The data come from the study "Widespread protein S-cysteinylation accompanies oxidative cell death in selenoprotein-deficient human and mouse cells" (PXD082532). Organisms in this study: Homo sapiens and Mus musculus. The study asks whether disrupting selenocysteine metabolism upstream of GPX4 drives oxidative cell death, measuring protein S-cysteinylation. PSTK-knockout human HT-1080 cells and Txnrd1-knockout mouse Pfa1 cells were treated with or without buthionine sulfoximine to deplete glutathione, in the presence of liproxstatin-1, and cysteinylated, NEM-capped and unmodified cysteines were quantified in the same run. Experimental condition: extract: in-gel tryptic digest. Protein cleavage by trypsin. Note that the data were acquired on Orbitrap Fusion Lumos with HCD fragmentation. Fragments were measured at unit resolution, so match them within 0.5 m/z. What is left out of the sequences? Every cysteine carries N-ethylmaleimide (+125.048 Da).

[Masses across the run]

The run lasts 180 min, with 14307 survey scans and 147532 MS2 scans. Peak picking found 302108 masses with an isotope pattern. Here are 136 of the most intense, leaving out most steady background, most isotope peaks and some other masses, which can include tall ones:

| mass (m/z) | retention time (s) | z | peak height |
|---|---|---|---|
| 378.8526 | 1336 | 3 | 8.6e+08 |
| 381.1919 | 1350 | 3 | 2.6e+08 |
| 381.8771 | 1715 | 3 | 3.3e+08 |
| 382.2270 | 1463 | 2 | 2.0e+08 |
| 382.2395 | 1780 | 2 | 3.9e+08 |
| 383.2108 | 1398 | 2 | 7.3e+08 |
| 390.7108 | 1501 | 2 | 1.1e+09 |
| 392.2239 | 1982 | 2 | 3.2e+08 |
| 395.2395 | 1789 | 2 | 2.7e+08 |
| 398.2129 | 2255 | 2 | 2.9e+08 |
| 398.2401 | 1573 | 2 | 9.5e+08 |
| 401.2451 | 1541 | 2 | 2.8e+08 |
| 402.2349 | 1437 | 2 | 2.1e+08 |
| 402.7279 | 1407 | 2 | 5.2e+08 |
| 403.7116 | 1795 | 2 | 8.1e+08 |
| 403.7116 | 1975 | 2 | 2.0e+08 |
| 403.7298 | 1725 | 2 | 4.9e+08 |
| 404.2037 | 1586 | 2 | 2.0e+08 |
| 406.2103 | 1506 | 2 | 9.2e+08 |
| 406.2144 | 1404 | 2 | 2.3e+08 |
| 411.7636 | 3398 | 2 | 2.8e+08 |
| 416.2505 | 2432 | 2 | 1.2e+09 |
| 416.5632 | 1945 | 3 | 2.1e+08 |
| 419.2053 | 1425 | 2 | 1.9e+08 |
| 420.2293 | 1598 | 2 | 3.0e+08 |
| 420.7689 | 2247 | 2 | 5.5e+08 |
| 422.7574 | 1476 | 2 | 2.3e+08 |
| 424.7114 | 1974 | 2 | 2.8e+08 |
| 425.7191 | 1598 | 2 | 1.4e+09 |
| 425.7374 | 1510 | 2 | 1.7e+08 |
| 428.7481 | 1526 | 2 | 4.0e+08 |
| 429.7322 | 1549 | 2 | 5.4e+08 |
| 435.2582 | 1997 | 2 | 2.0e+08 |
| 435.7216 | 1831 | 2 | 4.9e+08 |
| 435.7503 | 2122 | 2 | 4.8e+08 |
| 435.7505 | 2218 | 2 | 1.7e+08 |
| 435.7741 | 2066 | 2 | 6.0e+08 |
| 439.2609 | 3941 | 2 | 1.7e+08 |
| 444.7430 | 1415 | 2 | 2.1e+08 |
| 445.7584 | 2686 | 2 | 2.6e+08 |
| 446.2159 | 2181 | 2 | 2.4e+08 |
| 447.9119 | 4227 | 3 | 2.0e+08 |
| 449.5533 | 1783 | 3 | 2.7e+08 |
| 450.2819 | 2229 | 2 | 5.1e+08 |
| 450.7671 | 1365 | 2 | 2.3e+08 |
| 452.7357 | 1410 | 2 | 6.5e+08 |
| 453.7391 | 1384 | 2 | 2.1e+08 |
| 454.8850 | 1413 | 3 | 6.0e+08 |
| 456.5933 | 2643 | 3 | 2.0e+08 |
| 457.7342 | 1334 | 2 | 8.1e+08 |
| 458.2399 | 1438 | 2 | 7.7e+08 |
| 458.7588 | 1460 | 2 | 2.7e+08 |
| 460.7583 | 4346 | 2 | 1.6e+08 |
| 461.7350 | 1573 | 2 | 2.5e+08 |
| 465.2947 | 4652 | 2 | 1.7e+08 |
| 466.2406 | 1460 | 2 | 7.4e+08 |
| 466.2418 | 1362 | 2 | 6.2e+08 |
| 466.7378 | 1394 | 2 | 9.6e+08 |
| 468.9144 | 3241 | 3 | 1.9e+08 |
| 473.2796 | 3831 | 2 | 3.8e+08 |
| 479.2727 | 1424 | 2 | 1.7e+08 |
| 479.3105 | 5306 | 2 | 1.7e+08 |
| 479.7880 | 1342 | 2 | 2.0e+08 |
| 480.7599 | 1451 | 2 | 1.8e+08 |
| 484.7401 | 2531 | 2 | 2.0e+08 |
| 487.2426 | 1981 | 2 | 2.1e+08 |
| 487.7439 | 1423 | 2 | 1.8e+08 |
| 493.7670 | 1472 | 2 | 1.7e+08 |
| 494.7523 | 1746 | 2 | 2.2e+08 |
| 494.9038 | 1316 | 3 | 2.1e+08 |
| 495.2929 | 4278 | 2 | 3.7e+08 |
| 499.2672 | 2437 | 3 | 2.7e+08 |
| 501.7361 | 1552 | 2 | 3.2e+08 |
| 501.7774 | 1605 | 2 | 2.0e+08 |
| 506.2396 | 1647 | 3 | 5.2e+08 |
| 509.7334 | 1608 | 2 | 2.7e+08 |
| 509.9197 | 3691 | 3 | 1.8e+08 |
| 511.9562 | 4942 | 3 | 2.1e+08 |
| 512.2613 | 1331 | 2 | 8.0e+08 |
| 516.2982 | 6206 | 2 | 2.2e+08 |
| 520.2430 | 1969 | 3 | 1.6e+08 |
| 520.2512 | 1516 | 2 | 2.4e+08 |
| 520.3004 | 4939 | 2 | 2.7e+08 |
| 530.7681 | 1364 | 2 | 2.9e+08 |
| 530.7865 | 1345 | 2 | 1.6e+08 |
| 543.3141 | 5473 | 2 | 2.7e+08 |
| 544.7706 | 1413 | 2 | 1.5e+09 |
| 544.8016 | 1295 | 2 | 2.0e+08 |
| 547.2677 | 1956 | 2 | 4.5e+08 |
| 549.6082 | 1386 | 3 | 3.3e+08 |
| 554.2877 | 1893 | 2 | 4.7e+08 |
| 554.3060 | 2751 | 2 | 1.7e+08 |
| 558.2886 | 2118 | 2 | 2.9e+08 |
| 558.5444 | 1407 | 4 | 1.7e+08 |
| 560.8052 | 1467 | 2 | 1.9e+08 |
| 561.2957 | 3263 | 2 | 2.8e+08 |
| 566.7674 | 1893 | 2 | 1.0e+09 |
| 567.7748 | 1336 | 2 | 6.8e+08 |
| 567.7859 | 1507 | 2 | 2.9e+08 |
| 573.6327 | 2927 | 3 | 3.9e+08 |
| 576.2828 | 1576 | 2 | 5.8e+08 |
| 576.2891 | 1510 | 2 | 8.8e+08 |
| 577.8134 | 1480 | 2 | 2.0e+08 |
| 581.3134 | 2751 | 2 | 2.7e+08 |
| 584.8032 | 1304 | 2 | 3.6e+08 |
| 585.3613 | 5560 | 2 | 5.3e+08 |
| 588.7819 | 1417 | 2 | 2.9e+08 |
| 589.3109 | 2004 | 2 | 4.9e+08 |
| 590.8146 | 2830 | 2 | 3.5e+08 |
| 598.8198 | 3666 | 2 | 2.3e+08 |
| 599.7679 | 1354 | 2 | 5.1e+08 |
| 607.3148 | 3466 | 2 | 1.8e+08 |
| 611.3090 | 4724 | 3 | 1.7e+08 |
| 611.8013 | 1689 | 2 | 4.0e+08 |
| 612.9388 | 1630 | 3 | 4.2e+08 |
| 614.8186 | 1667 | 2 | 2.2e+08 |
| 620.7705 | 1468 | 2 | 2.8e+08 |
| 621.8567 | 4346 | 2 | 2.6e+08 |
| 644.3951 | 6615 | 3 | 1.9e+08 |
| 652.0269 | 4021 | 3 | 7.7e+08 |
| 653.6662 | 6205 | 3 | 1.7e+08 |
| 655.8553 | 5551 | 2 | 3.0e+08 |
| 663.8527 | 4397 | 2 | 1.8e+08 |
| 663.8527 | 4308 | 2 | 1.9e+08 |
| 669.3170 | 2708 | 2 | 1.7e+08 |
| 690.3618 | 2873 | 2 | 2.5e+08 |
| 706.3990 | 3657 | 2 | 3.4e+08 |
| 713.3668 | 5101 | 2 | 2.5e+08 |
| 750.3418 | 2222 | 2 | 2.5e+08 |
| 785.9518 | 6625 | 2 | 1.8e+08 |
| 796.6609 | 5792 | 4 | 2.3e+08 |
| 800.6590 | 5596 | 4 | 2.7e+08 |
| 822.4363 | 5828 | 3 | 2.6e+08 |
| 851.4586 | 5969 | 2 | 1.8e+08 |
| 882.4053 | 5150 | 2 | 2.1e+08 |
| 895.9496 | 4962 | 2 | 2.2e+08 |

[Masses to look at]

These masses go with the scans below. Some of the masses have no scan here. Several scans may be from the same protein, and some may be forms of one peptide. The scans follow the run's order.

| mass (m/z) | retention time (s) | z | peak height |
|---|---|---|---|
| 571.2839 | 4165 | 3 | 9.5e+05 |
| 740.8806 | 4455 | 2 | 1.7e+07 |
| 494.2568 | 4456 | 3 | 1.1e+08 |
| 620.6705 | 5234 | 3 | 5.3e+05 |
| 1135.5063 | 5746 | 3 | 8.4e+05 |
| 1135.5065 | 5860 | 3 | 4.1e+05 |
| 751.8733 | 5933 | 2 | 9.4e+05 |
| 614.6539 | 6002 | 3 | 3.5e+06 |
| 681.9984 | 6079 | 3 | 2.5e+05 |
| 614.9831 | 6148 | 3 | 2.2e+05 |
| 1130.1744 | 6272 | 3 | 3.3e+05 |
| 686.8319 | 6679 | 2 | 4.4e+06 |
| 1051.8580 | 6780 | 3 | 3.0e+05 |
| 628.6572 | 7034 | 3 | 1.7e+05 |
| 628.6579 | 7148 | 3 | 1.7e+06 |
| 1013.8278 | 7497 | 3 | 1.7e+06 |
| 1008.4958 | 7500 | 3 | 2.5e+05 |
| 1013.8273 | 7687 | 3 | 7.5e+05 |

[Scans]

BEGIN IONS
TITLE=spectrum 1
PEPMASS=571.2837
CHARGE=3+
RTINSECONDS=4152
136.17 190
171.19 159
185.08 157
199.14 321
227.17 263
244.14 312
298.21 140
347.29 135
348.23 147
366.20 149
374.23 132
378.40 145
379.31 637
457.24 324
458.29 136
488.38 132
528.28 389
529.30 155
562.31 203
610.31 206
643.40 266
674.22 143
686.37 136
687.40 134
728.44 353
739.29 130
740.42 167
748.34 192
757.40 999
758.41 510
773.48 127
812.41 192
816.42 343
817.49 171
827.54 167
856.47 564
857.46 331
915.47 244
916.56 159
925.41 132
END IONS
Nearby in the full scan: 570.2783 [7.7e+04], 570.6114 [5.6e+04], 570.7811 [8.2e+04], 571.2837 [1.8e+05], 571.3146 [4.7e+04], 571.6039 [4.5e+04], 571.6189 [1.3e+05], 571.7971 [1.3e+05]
Assignment: (+42.01)-HWPFM(+15.99)VVNDAGRPK (confidence 80%); none of these (confidence 20%)
Source protein: Heat shock cognate 71 kDa protein (HSPA8, P11142, Homo sapiens), if the peptide is right
Explained peaks:
y2: 244.14
y4: 457.24
y5: 528.28
y6: 643.40
y7: 757.40
y8: 856.47
y12^2: 674.22
b2: 366.20
b4: 610.31
y2-NH3: 227.17
y7-NH3: 740.42
b2-H2O: 348.23
b5-H2O: 739.29
y7^2 or b5^2: 379.31
y4 M+1: 458.29
y5 M+1: 529.30
y7 M+1: 758.41
y8 M+1: 857.46

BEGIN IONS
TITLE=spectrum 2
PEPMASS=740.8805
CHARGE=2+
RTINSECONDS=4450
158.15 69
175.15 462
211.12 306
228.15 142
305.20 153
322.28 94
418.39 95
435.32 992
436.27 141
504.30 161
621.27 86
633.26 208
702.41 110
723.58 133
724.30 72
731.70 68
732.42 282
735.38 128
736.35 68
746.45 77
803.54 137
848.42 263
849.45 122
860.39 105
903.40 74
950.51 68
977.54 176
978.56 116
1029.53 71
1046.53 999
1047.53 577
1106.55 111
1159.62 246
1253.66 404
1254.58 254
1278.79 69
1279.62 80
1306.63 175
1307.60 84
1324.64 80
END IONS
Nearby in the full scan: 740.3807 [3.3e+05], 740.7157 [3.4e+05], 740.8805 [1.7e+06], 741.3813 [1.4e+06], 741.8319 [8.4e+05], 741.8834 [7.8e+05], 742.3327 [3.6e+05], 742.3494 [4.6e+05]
Assignment: ARFEELNADLFR (confidence 99%)
Source protein: Heat shock cognate 71 kDa protein (HSPA8, P11142, Homo sapiens) (or a close relative)
Explained peaks:
y1: 175.15
y2: 322.28
y3: 435.32
y5: 621.27
y6: 735.38
y7: 848.42
y8: 977.54
y9: 1106.55
y10: 1253.66
b2: 228.15
b4: 504.30
b5: 633.26
b6: 746.45
b7: 860.39
b9: 1046.53
b10: 1159.62
b11: 1306.63
y1-NH3: 158.15
y2-NH3: 305.20
b2-NH3: 211.12
b9-NH3: 1029.53
a8: 903.40
a11: 1278.79
prec-H2O^2: 731.70
y3 M+1: 436.27
y6 M+1: 736.35
y7 M+1: 849.45
y8 M+1: 978.56
b9 M+1: 1047.53
y10 M+1: 1254.58
b11 M+1: 1307.60

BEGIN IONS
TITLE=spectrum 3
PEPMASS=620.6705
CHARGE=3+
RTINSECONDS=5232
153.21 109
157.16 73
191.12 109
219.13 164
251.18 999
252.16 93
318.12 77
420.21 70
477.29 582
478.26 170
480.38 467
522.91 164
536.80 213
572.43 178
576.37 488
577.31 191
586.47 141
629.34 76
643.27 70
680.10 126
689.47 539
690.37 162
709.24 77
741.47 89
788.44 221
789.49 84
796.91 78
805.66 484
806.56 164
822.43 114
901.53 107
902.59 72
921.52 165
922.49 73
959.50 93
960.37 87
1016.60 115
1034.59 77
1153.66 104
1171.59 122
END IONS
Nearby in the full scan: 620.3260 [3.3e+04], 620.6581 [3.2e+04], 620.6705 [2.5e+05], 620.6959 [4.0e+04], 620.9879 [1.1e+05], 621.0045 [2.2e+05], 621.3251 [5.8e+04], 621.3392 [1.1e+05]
Assignment: LDKSQIHDIVLVGGSTR with a sodium ion in place of a proton (+21.982 Da) (unlocalised) (confidence 90%)
Source protein: Heat shock cognate 71 kDa protein (HSPA8, P11142, Homo sapiens)
Explained peaks:
y4: 420.21
y5: 477.29
y6: 576.37
y7: 689.47
y8: 788.44
y9: 901.53
y10: 1016.60
y11: 1153.66
y14^2: 741.47
y15^2: 805.66
b2: 251.18
b8: 959.50
b8^2: 480.38
b9^2: 536.80
b10: 1171.59
b10^2: 586.47
b11^2: 643.27
y1-H2O: 157.16
y5 M+1: 478.26
y6 M+1: 577.31
y8 M+1: 789.49
y9 M+1: 902.59

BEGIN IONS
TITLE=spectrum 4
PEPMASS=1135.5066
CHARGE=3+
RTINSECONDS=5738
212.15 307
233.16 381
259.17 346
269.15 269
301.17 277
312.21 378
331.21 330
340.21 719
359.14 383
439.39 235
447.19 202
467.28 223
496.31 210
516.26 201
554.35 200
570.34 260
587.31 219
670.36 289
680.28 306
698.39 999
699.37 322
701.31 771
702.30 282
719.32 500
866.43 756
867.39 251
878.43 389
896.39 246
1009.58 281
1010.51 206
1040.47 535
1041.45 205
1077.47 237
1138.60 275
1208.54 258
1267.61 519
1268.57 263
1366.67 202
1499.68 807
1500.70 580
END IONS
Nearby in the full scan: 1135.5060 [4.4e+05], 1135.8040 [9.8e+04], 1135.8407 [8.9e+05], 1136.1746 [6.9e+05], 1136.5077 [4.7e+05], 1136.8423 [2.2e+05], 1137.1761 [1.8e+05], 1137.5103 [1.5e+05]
Assignment: (+42.01)-LYQSAGGM(+15.99)PGGMPGGFPGGGAPPSGGASSGPTIEEVD (confidence 40%); none of these (confidence 60%)
Source protein: Heat shock cognate 71 kDa protein (HSPA8, P11142, Homo sapiens), if the peptide is right
Explained peaks:
y2: 233.16
y16: 1499.68
b3: 447.19
b7: 719.32
b8: 866.43
b11: 1077.47
b12: 1208.54
b2-H2O: 301.17
b4-H2O: 516.26
b5-H2O: 587.31
b7-H2O: 701.31
b7-H2O M+1: 702.30
b8 M+1: 867.39
y16 M+1: 1500.70

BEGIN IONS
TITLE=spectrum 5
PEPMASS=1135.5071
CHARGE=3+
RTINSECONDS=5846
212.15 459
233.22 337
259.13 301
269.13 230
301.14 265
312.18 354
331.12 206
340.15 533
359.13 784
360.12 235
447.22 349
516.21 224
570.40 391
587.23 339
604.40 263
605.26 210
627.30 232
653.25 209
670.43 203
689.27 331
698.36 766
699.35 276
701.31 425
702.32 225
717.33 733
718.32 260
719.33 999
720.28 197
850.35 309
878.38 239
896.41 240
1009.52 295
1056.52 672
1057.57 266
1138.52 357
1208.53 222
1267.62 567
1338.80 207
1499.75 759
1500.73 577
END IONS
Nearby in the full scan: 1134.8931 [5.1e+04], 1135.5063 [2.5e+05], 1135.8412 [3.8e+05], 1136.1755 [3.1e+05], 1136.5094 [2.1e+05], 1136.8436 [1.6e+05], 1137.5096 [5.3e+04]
Assignment: (+42.01)-LYQSAGGMPGGM(+15.99)PGGFPGGGAPPSGGASSGPTIEEVD (confidence 40%); none of these (confidence 60%)
Source protein: Heat shock cognate 71 kDa protein (HSPA8, P11142, Homo sapiens), if the peptide is right
Explained peaks:
y2: 233.22
y5: 604.40
y16: 1499.75
b3: 447.22
b7: 719.33
b8: 850.35
b12: 1208.53
b13^2: 653.25
b2-H2O: 301.14
b4-H2O: 516.21
b7-H2O: 701.31
b5-H2O or y5-NH3: 587.23
b7 M+1: 720.28
y16 M+1: 1500.73

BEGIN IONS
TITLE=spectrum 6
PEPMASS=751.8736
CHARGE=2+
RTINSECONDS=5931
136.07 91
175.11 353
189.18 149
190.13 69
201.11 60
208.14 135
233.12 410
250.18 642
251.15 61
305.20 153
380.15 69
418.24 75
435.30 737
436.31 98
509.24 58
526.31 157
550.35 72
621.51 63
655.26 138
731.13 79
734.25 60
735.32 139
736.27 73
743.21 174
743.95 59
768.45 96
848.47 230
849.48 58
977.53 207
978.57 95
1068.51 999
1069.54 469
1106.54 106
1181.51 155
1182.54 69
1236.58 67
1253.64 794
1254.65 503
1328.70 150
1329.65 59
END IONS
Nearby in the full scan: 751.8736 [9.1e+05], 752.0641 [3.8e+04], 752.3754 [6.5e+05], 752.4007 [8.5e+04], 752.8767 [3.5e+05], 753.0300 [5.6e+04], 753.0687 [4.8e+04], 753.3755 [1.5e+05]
Assignment: no peptide assigned

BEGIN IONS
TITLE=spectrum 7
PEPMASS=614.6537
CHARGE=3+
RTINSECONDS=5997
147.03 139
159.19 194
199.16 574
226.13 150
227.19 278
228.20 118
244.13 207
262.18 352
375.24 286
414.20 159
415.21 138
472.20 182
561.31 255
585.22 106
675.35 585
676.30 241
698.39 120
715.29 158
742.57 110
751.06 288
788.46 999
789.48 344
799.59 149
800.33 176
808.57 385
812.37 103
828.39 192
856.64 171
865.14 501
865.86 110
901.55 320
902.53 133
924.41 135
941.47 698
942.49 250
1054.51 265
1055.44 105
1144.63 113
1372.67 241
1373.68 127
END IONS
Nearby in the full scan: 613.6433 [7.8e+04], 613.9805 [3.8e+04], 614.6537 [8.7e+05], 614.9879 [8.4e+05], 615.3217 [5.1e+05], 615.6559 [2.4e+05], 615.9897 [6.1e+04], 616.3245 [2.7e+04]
Assignment: ILDKCNEIINWLDK (confidence 99%)
Source protein: Heat shock cognate 71 kDa protein (HSPA8, P11142, Homo sapiens)
Explained peaks:
y1: 147.03
y2: 262.18
y3: 375.24
y4: 561.31
y5: 675.35
y6: 788.46
y7: 901.55
y9: 1144.63
y10: 1372.67
y11^2: 751.06
y12^2: 808.57
y13^2: 865.14
b2: 227.19
b5: 698.39
b6: 812.37
b7: 941.47
b8: 1054.51
y2-H2O: 244.13
y12-H2O^2: 799.59
b7-NH3: 924.41
a2: 199.16
Imm-W: 159.19
y5 M+1: 676.30
y6 M+1: 789.48
y7 M+1: 902.53
b7 M+1: 942.49
b8 M+1: 1055.44
y10 M+1: 1373.68

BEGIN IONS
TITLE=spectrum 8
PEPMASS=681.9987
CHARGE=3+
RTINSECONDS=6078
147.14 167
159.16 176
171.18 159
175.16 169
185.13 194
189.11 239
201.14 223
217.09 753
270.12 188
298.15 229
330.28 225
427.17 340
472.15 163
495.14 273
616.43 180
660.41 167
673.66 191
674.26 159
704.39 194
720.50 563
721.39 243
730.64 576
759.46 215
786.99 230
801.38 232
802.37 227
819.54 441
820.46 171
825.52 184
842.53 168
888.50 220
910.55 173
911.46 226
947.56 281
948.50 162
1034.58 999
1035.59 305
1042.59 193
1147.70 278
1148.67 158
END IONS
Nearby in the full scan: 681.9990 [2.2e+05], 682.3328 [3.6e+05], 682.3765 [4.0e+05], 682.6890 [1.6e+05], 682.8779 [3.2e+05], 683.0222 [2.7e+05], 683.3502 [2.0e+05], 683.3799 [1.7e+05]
Assignment: CNEIINWLDKNQTAEK (confidence 90%)
Source protein: Heat shock cognate 71 kDa protein (HSPA8, P11142, Homo sapiens)
Explained peaks:
y1: 147.14
y11^2: 673.66
y12^2: 730.64
y13^2: 786.99
b3: 472.15
y7-NH3: 801.38
y14-H2O^2: 842.53
a1: 201.14
Imm-W: 159.16

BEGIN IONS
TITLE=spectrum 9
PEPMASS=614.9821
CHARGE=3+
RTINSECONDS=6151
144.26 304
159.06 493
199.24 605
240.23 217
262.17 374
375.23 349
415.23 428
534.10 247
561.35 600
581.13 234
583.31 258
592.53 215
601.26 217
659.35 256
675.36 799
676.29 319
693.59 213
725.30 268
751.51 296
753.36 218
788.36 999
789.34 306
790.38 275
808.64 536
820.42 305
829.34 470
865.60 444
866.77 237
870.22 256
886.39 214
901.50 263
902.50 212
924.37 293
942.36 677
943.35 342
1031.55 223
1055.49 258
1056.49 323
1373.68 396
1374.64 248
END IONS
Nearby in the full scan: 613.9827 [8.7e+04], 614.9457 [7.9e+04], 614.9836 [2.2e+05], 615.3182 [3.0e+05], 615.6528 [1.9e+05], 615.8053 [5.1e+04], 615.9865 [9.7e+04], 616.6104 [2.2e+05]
Relative to scan 7, the neutral mass is about 0.99 Da heavier. The peaks in common include that scan's y3, y4, y5, y6, y7, y11^2, y12^2 and y13^2.
Assignment: ILDKCN(+0.98)EIINWLDK (confidence 90%)
Source protein: Heat shock cognate 71 kDa protein (HSPA8, P11142, Homo sapiens)
Explained peaks:
y2: 262.17
y3: 375.23
y4: 561.35
y5: 675.36
y6: 788.36
y7: 901.50
y10: 1373.68
y11^2: 751.51
y12^2: 808.64
y13^2: 865.60
b7: 942.36
b8: 1055.49
b7-H2O: 924.37
a2: 199.24
Imm-W: 159.06
y5 M+1: 676.29
y6 M+1: 789.34
b7 M+1: 943.35
y10 M+1: 1374.64

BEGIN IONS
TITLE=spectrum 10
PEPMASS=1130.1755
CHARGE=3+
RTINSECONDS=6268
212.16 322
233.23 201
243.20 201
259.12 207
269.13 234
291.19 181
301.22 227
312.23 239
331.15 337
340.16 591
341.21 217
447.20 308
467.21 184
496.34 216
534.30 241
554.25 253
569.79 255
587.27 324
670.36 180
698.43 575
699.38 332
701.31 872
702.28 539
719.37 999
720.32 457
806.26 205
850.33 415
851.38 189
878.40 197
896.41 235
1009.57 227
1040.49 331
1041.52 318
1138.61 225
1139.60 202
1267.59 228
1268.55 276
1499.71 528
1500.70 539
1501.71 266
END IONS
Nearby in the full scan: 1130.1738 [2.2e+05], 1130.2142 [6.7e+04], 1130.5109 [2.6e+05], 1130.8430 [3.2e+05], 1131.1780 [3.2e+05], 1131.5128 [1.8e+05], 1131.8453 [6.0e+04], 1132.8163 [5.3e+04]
Assignment: (+42.01)-LYQSAGGMPGGMPGGFPGGGAPPSGGASSGPTIEEVD (confidence 40%); none of these (confidence 60%)
Source protein: Heat shock cognate 71 kDa protein (HSPA8, P11142, Homo sapiens), if the peptide is right
Explained peaks:
y2: 233.23
y16: 1499.71
b3: 447.20
b4: 534.30
b7: 719.37
b8: 850.33
b2-H2O: 301.22
b7-H2O: 701.31
a2: 291.19
b5-H2O or y5-NH3: 587.27
b7 M+1: 720.32
b8 M+1: 851.38
y16 M+1: 1500.70

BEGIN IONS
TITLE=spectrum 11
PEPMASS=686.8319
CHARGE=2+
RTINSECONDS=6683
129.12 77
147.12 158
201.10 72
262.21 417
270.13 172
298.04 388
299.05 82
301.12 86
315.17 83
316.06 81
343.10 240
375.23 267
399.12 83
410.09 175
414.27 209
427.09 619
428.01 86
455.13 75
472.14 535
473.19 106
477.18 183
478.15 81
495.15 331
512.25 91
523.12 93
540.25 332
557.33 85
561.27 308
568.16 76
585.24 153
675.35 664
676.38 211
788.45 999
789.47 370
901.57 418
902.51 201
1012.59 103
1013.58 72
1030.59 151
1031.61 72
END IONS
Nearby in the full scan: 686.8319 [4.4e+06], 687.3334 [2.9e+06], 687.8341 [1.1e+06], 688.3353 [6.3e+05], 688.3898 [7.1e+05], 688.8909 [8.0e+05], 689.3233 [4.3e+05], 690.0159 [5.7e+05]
Compared with scan 7, the neutral mass is about 469.29 Da lighter. Recurring here: that scan's y1, y2, y3, y4, y5, y6 and y7. Shifted by that mass: that scan's b6 to 343.10 (b2 here), b7 to 472.14 (b3 here), b8 to 585.24 (b4 here).
Assignment: CNEIINWLDK (confidence 99%)
Source protein: Heat shock cognate 71 kDa protein (HSPA8, P11142, Homo sapiens)
Explained peaks:
y1: 147.12
y2: 262.21
y3: 375.23
y4: 561.27
y5: 675.35
y6: 788.45
y7: 901.57
y8: 1030.59
b2: 343.10
b3: 472.14
b4: 585.24
y1-H2O: 129.12
y8-H2O: 1012.59
b3-NH3: 455.13
b4-NH3: 568.16
a1: 201.10
a2: 315.17
a4: 557.33
b3 M+1: 473.19
y5 M+1: 676.38
y6 M+1: 789.47
y7 M+1: 902.51
y8 M+1: 1031.61

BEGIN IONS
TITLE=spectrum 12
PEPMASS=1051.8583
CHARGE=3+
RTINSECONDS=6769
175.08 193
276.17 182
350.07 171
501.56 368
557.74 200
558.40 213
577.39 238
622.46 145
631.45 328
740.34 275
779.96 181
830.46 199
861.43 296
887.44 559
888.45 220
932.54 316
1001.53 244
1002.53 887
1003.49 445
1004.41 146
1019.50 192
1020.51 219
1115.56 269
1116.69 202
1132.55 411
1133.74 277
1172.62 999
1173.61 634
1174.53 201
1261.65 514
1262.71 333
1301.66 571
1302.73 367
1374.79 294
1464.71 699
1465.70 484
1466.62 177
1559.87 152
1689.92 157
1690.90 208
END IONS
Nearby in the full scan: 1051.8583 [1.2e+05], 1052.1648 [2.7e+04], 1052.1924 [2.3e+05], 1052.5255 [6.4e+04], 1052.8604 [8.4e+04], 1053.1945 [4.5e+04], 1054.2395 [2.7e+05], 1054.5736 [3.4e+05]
Assignment: RTLSSSTQASIEIDSLYEGIDFYTSITR (confidence 99%)
Source protein: Heat shock cognate 71 kDa protein (HSPA8, P11142, Homo sapiens)
Explained peaks:
y1: 175.08
y2: 276.17
y5: 577.39
y6: 740.34
y7: 887.44
y8: 1002.53
y9: 1115.56
y9^2: 558.40
y10: 1172.62
y11: 1301.66
y12: 1464.71
b8: 861.43
b9: 932.54
b10: 1019.50
b11: 1132.55
b12^2: 631.45
b13: 1374.79
b16: 1689.92
y13-H2O: 1559.87
b10-H2O: 1001.53
b12-H2O^2: 622.46
b15-H2O^2: 779.96
b12 or y22^2: 1261.65
y7 M+1: 888.45
y8 M+1: 1003.49
y9 M+1: 1116.69
b11 M+1: 1133.74
y10 M+1: 1173.61
y11 M+1: 1302.73
y12 M+1: 1465.70

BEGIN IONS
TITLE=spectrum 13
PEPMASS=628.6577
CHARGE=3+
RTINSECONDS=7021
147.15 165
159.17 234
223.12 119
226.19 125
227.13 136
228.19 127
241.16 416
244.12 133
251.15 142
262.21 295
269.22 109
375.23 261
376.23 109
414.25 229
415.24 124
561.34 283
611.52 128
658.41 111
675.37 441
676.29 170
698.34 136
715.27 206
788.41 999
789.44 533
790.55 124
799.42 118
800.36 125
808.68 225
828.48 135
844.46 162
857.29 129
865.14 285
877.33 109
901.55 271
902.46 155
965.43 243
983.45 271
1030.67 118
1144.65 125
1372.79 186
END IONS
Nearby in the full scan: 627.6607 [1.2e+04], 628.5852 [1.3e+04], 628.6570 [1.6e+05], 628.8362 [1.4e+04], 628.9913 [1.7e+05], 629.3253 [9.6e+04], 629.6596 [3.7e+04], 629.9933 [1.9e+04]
Relative to scan 7, the neutral mass is about 42.01 Da heavier. The peaks in common include scan 7's y4, y5, y6, y7, y9, y10, y12^2 and y13^2. Moved by the same mass: scan 7's b2 to 269.22, b7 to 983.45.
Assignment: (+42.01)-ILDKCNEIINWLDK (confidence 85%); none of these (confidence 15%)
Source protein: Heat shock cognate 71 kDa protein (HSPA8, P11142, Homo sapiens)
Explained peaks:
y1: 147.15
y2: 262.21
y3: 375.23
y4: 561.34
y5: 675.37
y6: 788.41
y7: 901.55
y8: 1030.67
y9: 1144.65
y10: 1372.79
y12^2: 808.68
y13^2: 865.14
b2: 269.22
b7: 983.45
y2-H2O: 244.12
y5-NH3: 658.41
y12-H2O^2: 799.42
b2-H2O: 251.15
b7-H2O: 965.43
a2: 241.16
Imm-W: 159.17
y5 M+1: 676.29
y6 M+1: 789.44
y7 M+1: 902.46

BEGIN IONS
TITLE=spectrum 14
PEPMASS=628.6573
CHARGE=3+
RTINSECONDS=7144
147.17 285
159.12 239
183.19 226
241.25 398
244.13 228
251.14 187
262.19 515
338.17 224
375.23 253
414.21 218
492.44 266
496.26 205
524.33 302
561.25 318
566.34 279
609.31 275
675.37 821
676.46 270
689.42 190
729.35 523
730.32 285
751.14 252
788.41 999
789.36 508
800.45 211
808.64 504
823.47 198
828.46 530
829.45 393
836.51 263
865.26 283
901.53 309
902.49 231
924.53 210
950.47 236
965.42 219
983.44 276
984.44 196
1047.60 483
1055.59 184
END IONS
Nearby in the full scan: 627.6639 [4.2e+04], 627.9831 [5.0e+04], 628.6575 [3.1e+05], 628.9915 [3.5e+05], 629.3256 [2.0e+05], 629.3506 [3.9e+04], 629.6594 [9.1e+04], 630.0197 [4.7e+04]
The same precursor as scan 13, but 2 min later. The peaks in common include scan 13's y2, y3, y4, y5, y6, y7, y12^2 and y13^2.
Assignment: (+42.01)-ILDKCNEIINWLDK (confidence 75%); none of these (confidence 25%)
Source protein: Heat shock cognate 71 kDa protein (HSPA8, P11142, Homo sapiens), if the peptide is right
Explained peaks:
y1: 147.17
y2: 262.19
y3: 375.23
y4: 561.25
y5: 675.37
y5^2: 338.17
y6: 788.41
y7: 901.53
y11^2: 751.14
y12^2: 808.64
y13^2: 865.26
b7: 983.44
b7^2: 492.44
y2-H2O: 244.13
b2-H2O: 251.14
b6-H2O: 836.51
b7-H2O: 965.42
a2: 241.25
Imm-W: 159.12
y5 M+1: 676.46
y6 M+1: 789.36
b7 M+1: 984.44

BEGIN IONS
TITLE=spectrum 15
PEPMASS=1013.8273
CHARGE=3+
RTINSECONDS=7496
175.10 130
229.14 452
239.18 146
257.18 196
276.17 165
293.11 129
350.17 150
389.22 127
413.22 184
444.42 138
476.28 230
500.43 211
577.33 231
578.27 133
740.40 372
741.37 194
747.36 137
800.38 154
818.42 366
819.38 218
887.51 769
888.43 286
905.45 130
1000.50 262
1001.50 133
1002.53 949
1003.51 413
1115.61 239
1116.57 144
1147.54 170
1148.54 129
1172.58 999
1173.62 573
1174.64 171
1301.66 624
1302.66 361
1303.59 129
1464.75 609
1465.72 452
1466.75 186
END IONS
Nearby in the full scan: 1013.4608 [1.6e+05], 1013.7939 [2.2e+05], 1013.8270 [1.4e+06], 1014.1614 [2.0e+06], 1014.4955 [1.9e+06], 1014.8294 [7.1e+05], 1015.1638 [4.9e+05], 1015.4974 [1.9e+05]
Compared with scan 12, this peptide measures about 114.09 Da lighter. Shared peaks include that scan's y5, y6, y7, y8, y9, y10, y11 and y12. Shifted by that mass: that scan's b8 to 747.36 (b7 here), b9 to 818.42 (b8 here), b10 to 905.45 (b9 here).
Assignment: (+42.01)-TLSSSTQASIEIDSLYEGIDFYTSITR (confidence 75%); none of these (confidence 25%)
Source protein: Heat shock cognate 71 kDa protein (HSPA8, P11142, Homo sapiens), if the peptide is right
Explained peaks:
y1: 175.10
y2: 276.17
y3: 389.22
y4: 476.28
y5: 577.33
y6: 740.40
y7: 887.51
y7^2: 444.42
y8: 1002.53
y9: 1115.61
y10: 1172.58
y11: 1301.66
y12: 1464.75
b2: 257.18
b7: 747.36
b8: 818.42
b9: 905.45
b11: 1147.54
b2-H2O: 239.18
b4-H2O: 413.22
b8-H2O: 800.38
b10-H2O: 1000.50
a2: 229.14
y6 M+1: 741.37
b8 M+1: 819.38
y8 M+1: 1003.51
y9 M+1: 1116.57
b11 M+1: 1148.54
y10 M+1: 1173.62
y11 M+1: 1302.66
y12 M+1: 1465.72

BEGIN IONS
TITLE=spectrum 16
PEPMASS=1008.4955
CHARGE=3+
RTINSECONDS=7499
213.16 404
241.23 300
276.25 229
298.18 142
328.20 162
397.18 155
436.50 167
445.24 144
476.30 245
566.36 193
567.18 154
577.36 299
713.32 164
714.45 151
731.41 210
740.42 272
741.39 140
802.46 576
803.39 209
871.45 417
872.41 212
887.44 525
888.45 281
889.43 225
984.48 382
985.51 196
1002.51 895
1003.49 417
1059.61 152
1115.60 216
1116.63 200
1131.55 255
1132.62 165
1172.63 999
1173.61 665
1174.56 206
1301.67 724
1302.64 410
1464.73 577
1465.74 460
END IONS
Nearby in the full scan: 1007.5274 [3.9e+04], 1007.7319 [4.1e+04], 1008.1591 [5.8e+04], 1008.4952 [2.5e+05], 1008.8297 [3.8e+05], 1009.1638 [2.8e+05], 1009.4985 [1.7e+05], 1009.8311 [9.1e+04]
Relative to scan 12, the neutral mass is about 130.09 Da lighter. The peaks in common include that scan's y2, y5, y6, y7, y9, y10, y11 and y12. Shifted by that mass, divided by the ion's charge: scan 12's b8 to 731.41 (b7 here), b9 to 802.46 (b8 here), b12^2 to 566.36 (b11^2 here).
Assignment: (+26.02)-TLSSSTQASIEIDSLYEGIDFYTSITR (confidence 75%); none of these (confidence 25%)
Source protein: Heat shock cognate 71 kDa protein (HSPA8, P11142, Homo sapiens), if the peptide is right
Explained peaks:
y2: 276.25
y4: 476.30
y5: 577.36
y6: 740.42
y7: 887.44
y9: 1115.60
y10: 1172.63
y11: 1301.67
y12: 1464.73
b2: 241.23
b3: 328.20
b7: 731.41
b8: 802.46
b9^2: 445.24
b11: 1131.55
b11^2: 566.36
b4-H2O: 397.18
b7-H2O: 713.32
b9-H2O: 871.45
a2: 213.16
b10-H2O or y8-H2O: 984.48
y8 or b10: 1002.51
y6 M+1: 741.39
b8 M+1: 803.39
y7 M+1: 888.45
b11 M+1: 1132.62
y10 M+1: 1173.61
y11 M+1: 1302.64
y12 M+1: 1465.74

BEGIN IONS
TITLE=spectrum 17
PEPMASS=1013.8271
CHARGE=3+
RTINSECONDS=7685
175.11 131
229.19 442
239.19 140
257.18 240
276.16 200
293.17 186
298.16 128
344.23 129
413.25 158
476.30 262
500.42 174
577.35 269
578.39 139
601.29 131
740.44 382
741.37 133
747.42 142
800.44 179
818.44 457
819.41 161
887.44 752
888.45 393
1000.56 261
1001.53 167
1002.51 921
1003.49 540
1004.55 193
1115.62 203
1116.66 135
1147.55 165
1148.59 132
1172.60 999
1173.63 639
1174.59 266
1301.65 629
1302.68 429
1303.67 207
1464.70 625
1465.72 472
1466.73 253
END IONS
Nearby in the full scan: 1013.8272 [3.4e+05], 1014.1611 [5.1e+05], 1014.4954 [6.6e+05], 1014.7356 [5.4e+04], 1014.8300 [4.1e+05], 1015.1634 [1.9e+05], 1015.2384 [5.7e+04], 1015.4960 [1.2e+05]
Against scan 12, the neutral mass is about 114.09 Da lighter. The peaks in common include that scan's y5, y6, y7, y8, y9, y10, y11 and y12. Shifted by that mass: that scan's b8 to 747.42 (b7 here), b9 to 818.44 (b8 here).
Assignment: (+42.01)-TLSSSTQASIEIDSLYEGIDFYTSITR (confidence 80%); none of these (confidence 20%)
Source protein: Heat shock cognate 71 kDa protein (HSPA8, P11142, Homo sapiens), if the peptide is right
Explained peaks:
y1: 175.11
y2: 276.16
y4: 476.30
y5: 577.35
y6: 740.44
y7: 887.44
y8: 1002.51
y9: 1115.62
y10: 1172.60
y11: 1301.65
y12: 1464.70
b2: 257.18
b3: 344.23
b7: 747.42
b8: 818.44
b11: 1147.55
b2-H2O: 239.19
b4-H2O: 413.25
b6-H2O: 601.29
b8-H2O: 800.44
b10-H2O: 1000.56
a2: 229.19
y6 M+1: 741.37
b8 M+1: 819.41
y7 M+1: 888.45
y8 M+1: 1003.49
y9 M+1: 1116.66
b11 M+1: 1148.59
y10 M+1: 1173.63
y11 M+1: 1302.68
y12 M+1: 1465.72

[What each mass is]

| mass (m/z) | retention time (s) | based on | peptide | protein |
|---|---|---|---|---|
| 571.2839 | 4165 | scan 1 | (+42.01)-HWPFM(+15.99)VVNDAGRPK (uncertain) | HSPA8, if the peptide is right |
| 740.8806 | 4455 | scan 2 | ARFEELNADLFR | HSPA8 (or a close relative) |
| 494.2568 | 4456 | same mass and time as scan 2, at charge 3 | ARFEELNADLFR | HSPA8 (or a close relative) |
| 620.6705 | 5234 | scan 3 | LDKSQIHDIVLVGGSTR, carrying a sodium ion in place of a proton (+21.982 Da) at an undetermined site | HSPA8 |
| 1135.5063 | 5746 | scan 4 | (+42.01)-LYQSAGGM(+15.99)PGGMPGGFPGGGAPPSGGASSGPTIEEVD (only a guess) | HSPA8, if the peptide is right |
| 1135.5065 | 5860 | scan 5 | (+42.01)-LYQSAGGMPGGM(+15.99)PGGFPGGGAPPSGGASSGPTIEEVD (only a guess) | HSPA8, if the peptide is right |
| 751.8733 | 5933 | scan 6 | unassigned | - |
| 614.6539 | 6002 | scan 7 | ILDKCNEIINWLDK | HSPA8 |
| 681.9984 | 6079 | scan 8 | CNEIINWLDKNQTAEK | HSPA8 |
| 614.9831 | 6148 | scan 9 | ILDKCN(+0.98)EIINWLDK | HSPA8 |
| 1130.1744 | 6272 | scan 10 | (+42.01)-LYQSAGGMPGGMPGGFPGGGAPPSGGASSGPTIEEVD (only a guess) | HSPA8, if the peptide is right |
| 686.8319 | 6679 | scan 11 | CNEIINWLDK | HSPA8 |
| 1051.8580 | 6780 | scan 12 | RTLSSSTQASIEIDSLYEGIDFYTSITR | HSPA8 |
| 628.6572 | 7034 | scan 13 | (+42.01)-ILDKCNEIINWLDK | HSPA8 |
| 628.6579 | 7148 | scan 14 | (+42.01)-ILDKCNEIINWLDK (uncertain) | HSPA8, if the peptide is right |
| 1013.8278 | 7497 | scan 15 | (+42.01)-TLSSSTQASIEIDSLYEGIDFYTSITR (uncertain) | HSPA8, if the peptide is right |
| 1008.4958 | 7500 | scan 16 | (+26.02)-TLSSSTQASIEIDSLYEGIDFYTSITR (uncertain) | HSPA8, if the peptide is right |
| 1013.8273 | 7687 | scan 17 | (+42.01)-TLSSSTQASIEIDSLYEGIDFYTSITR (uncertain) | HSPA8, if the peptide is right |

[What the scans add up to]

- Scans 2, 3, 7, 8, 9, 11, 12 and 13: 6 peptides of Heat shock cognate 71 kDa protein (HSPA8, P11142, Homo sapiens). These scans cover residues 272-311, 326-342 and 570-589 of its 646 residues. 1 of the peptides could also come from a close relative. Scans 1, 4, 5, 10, 14, 15, 16 and 17 may belong here too.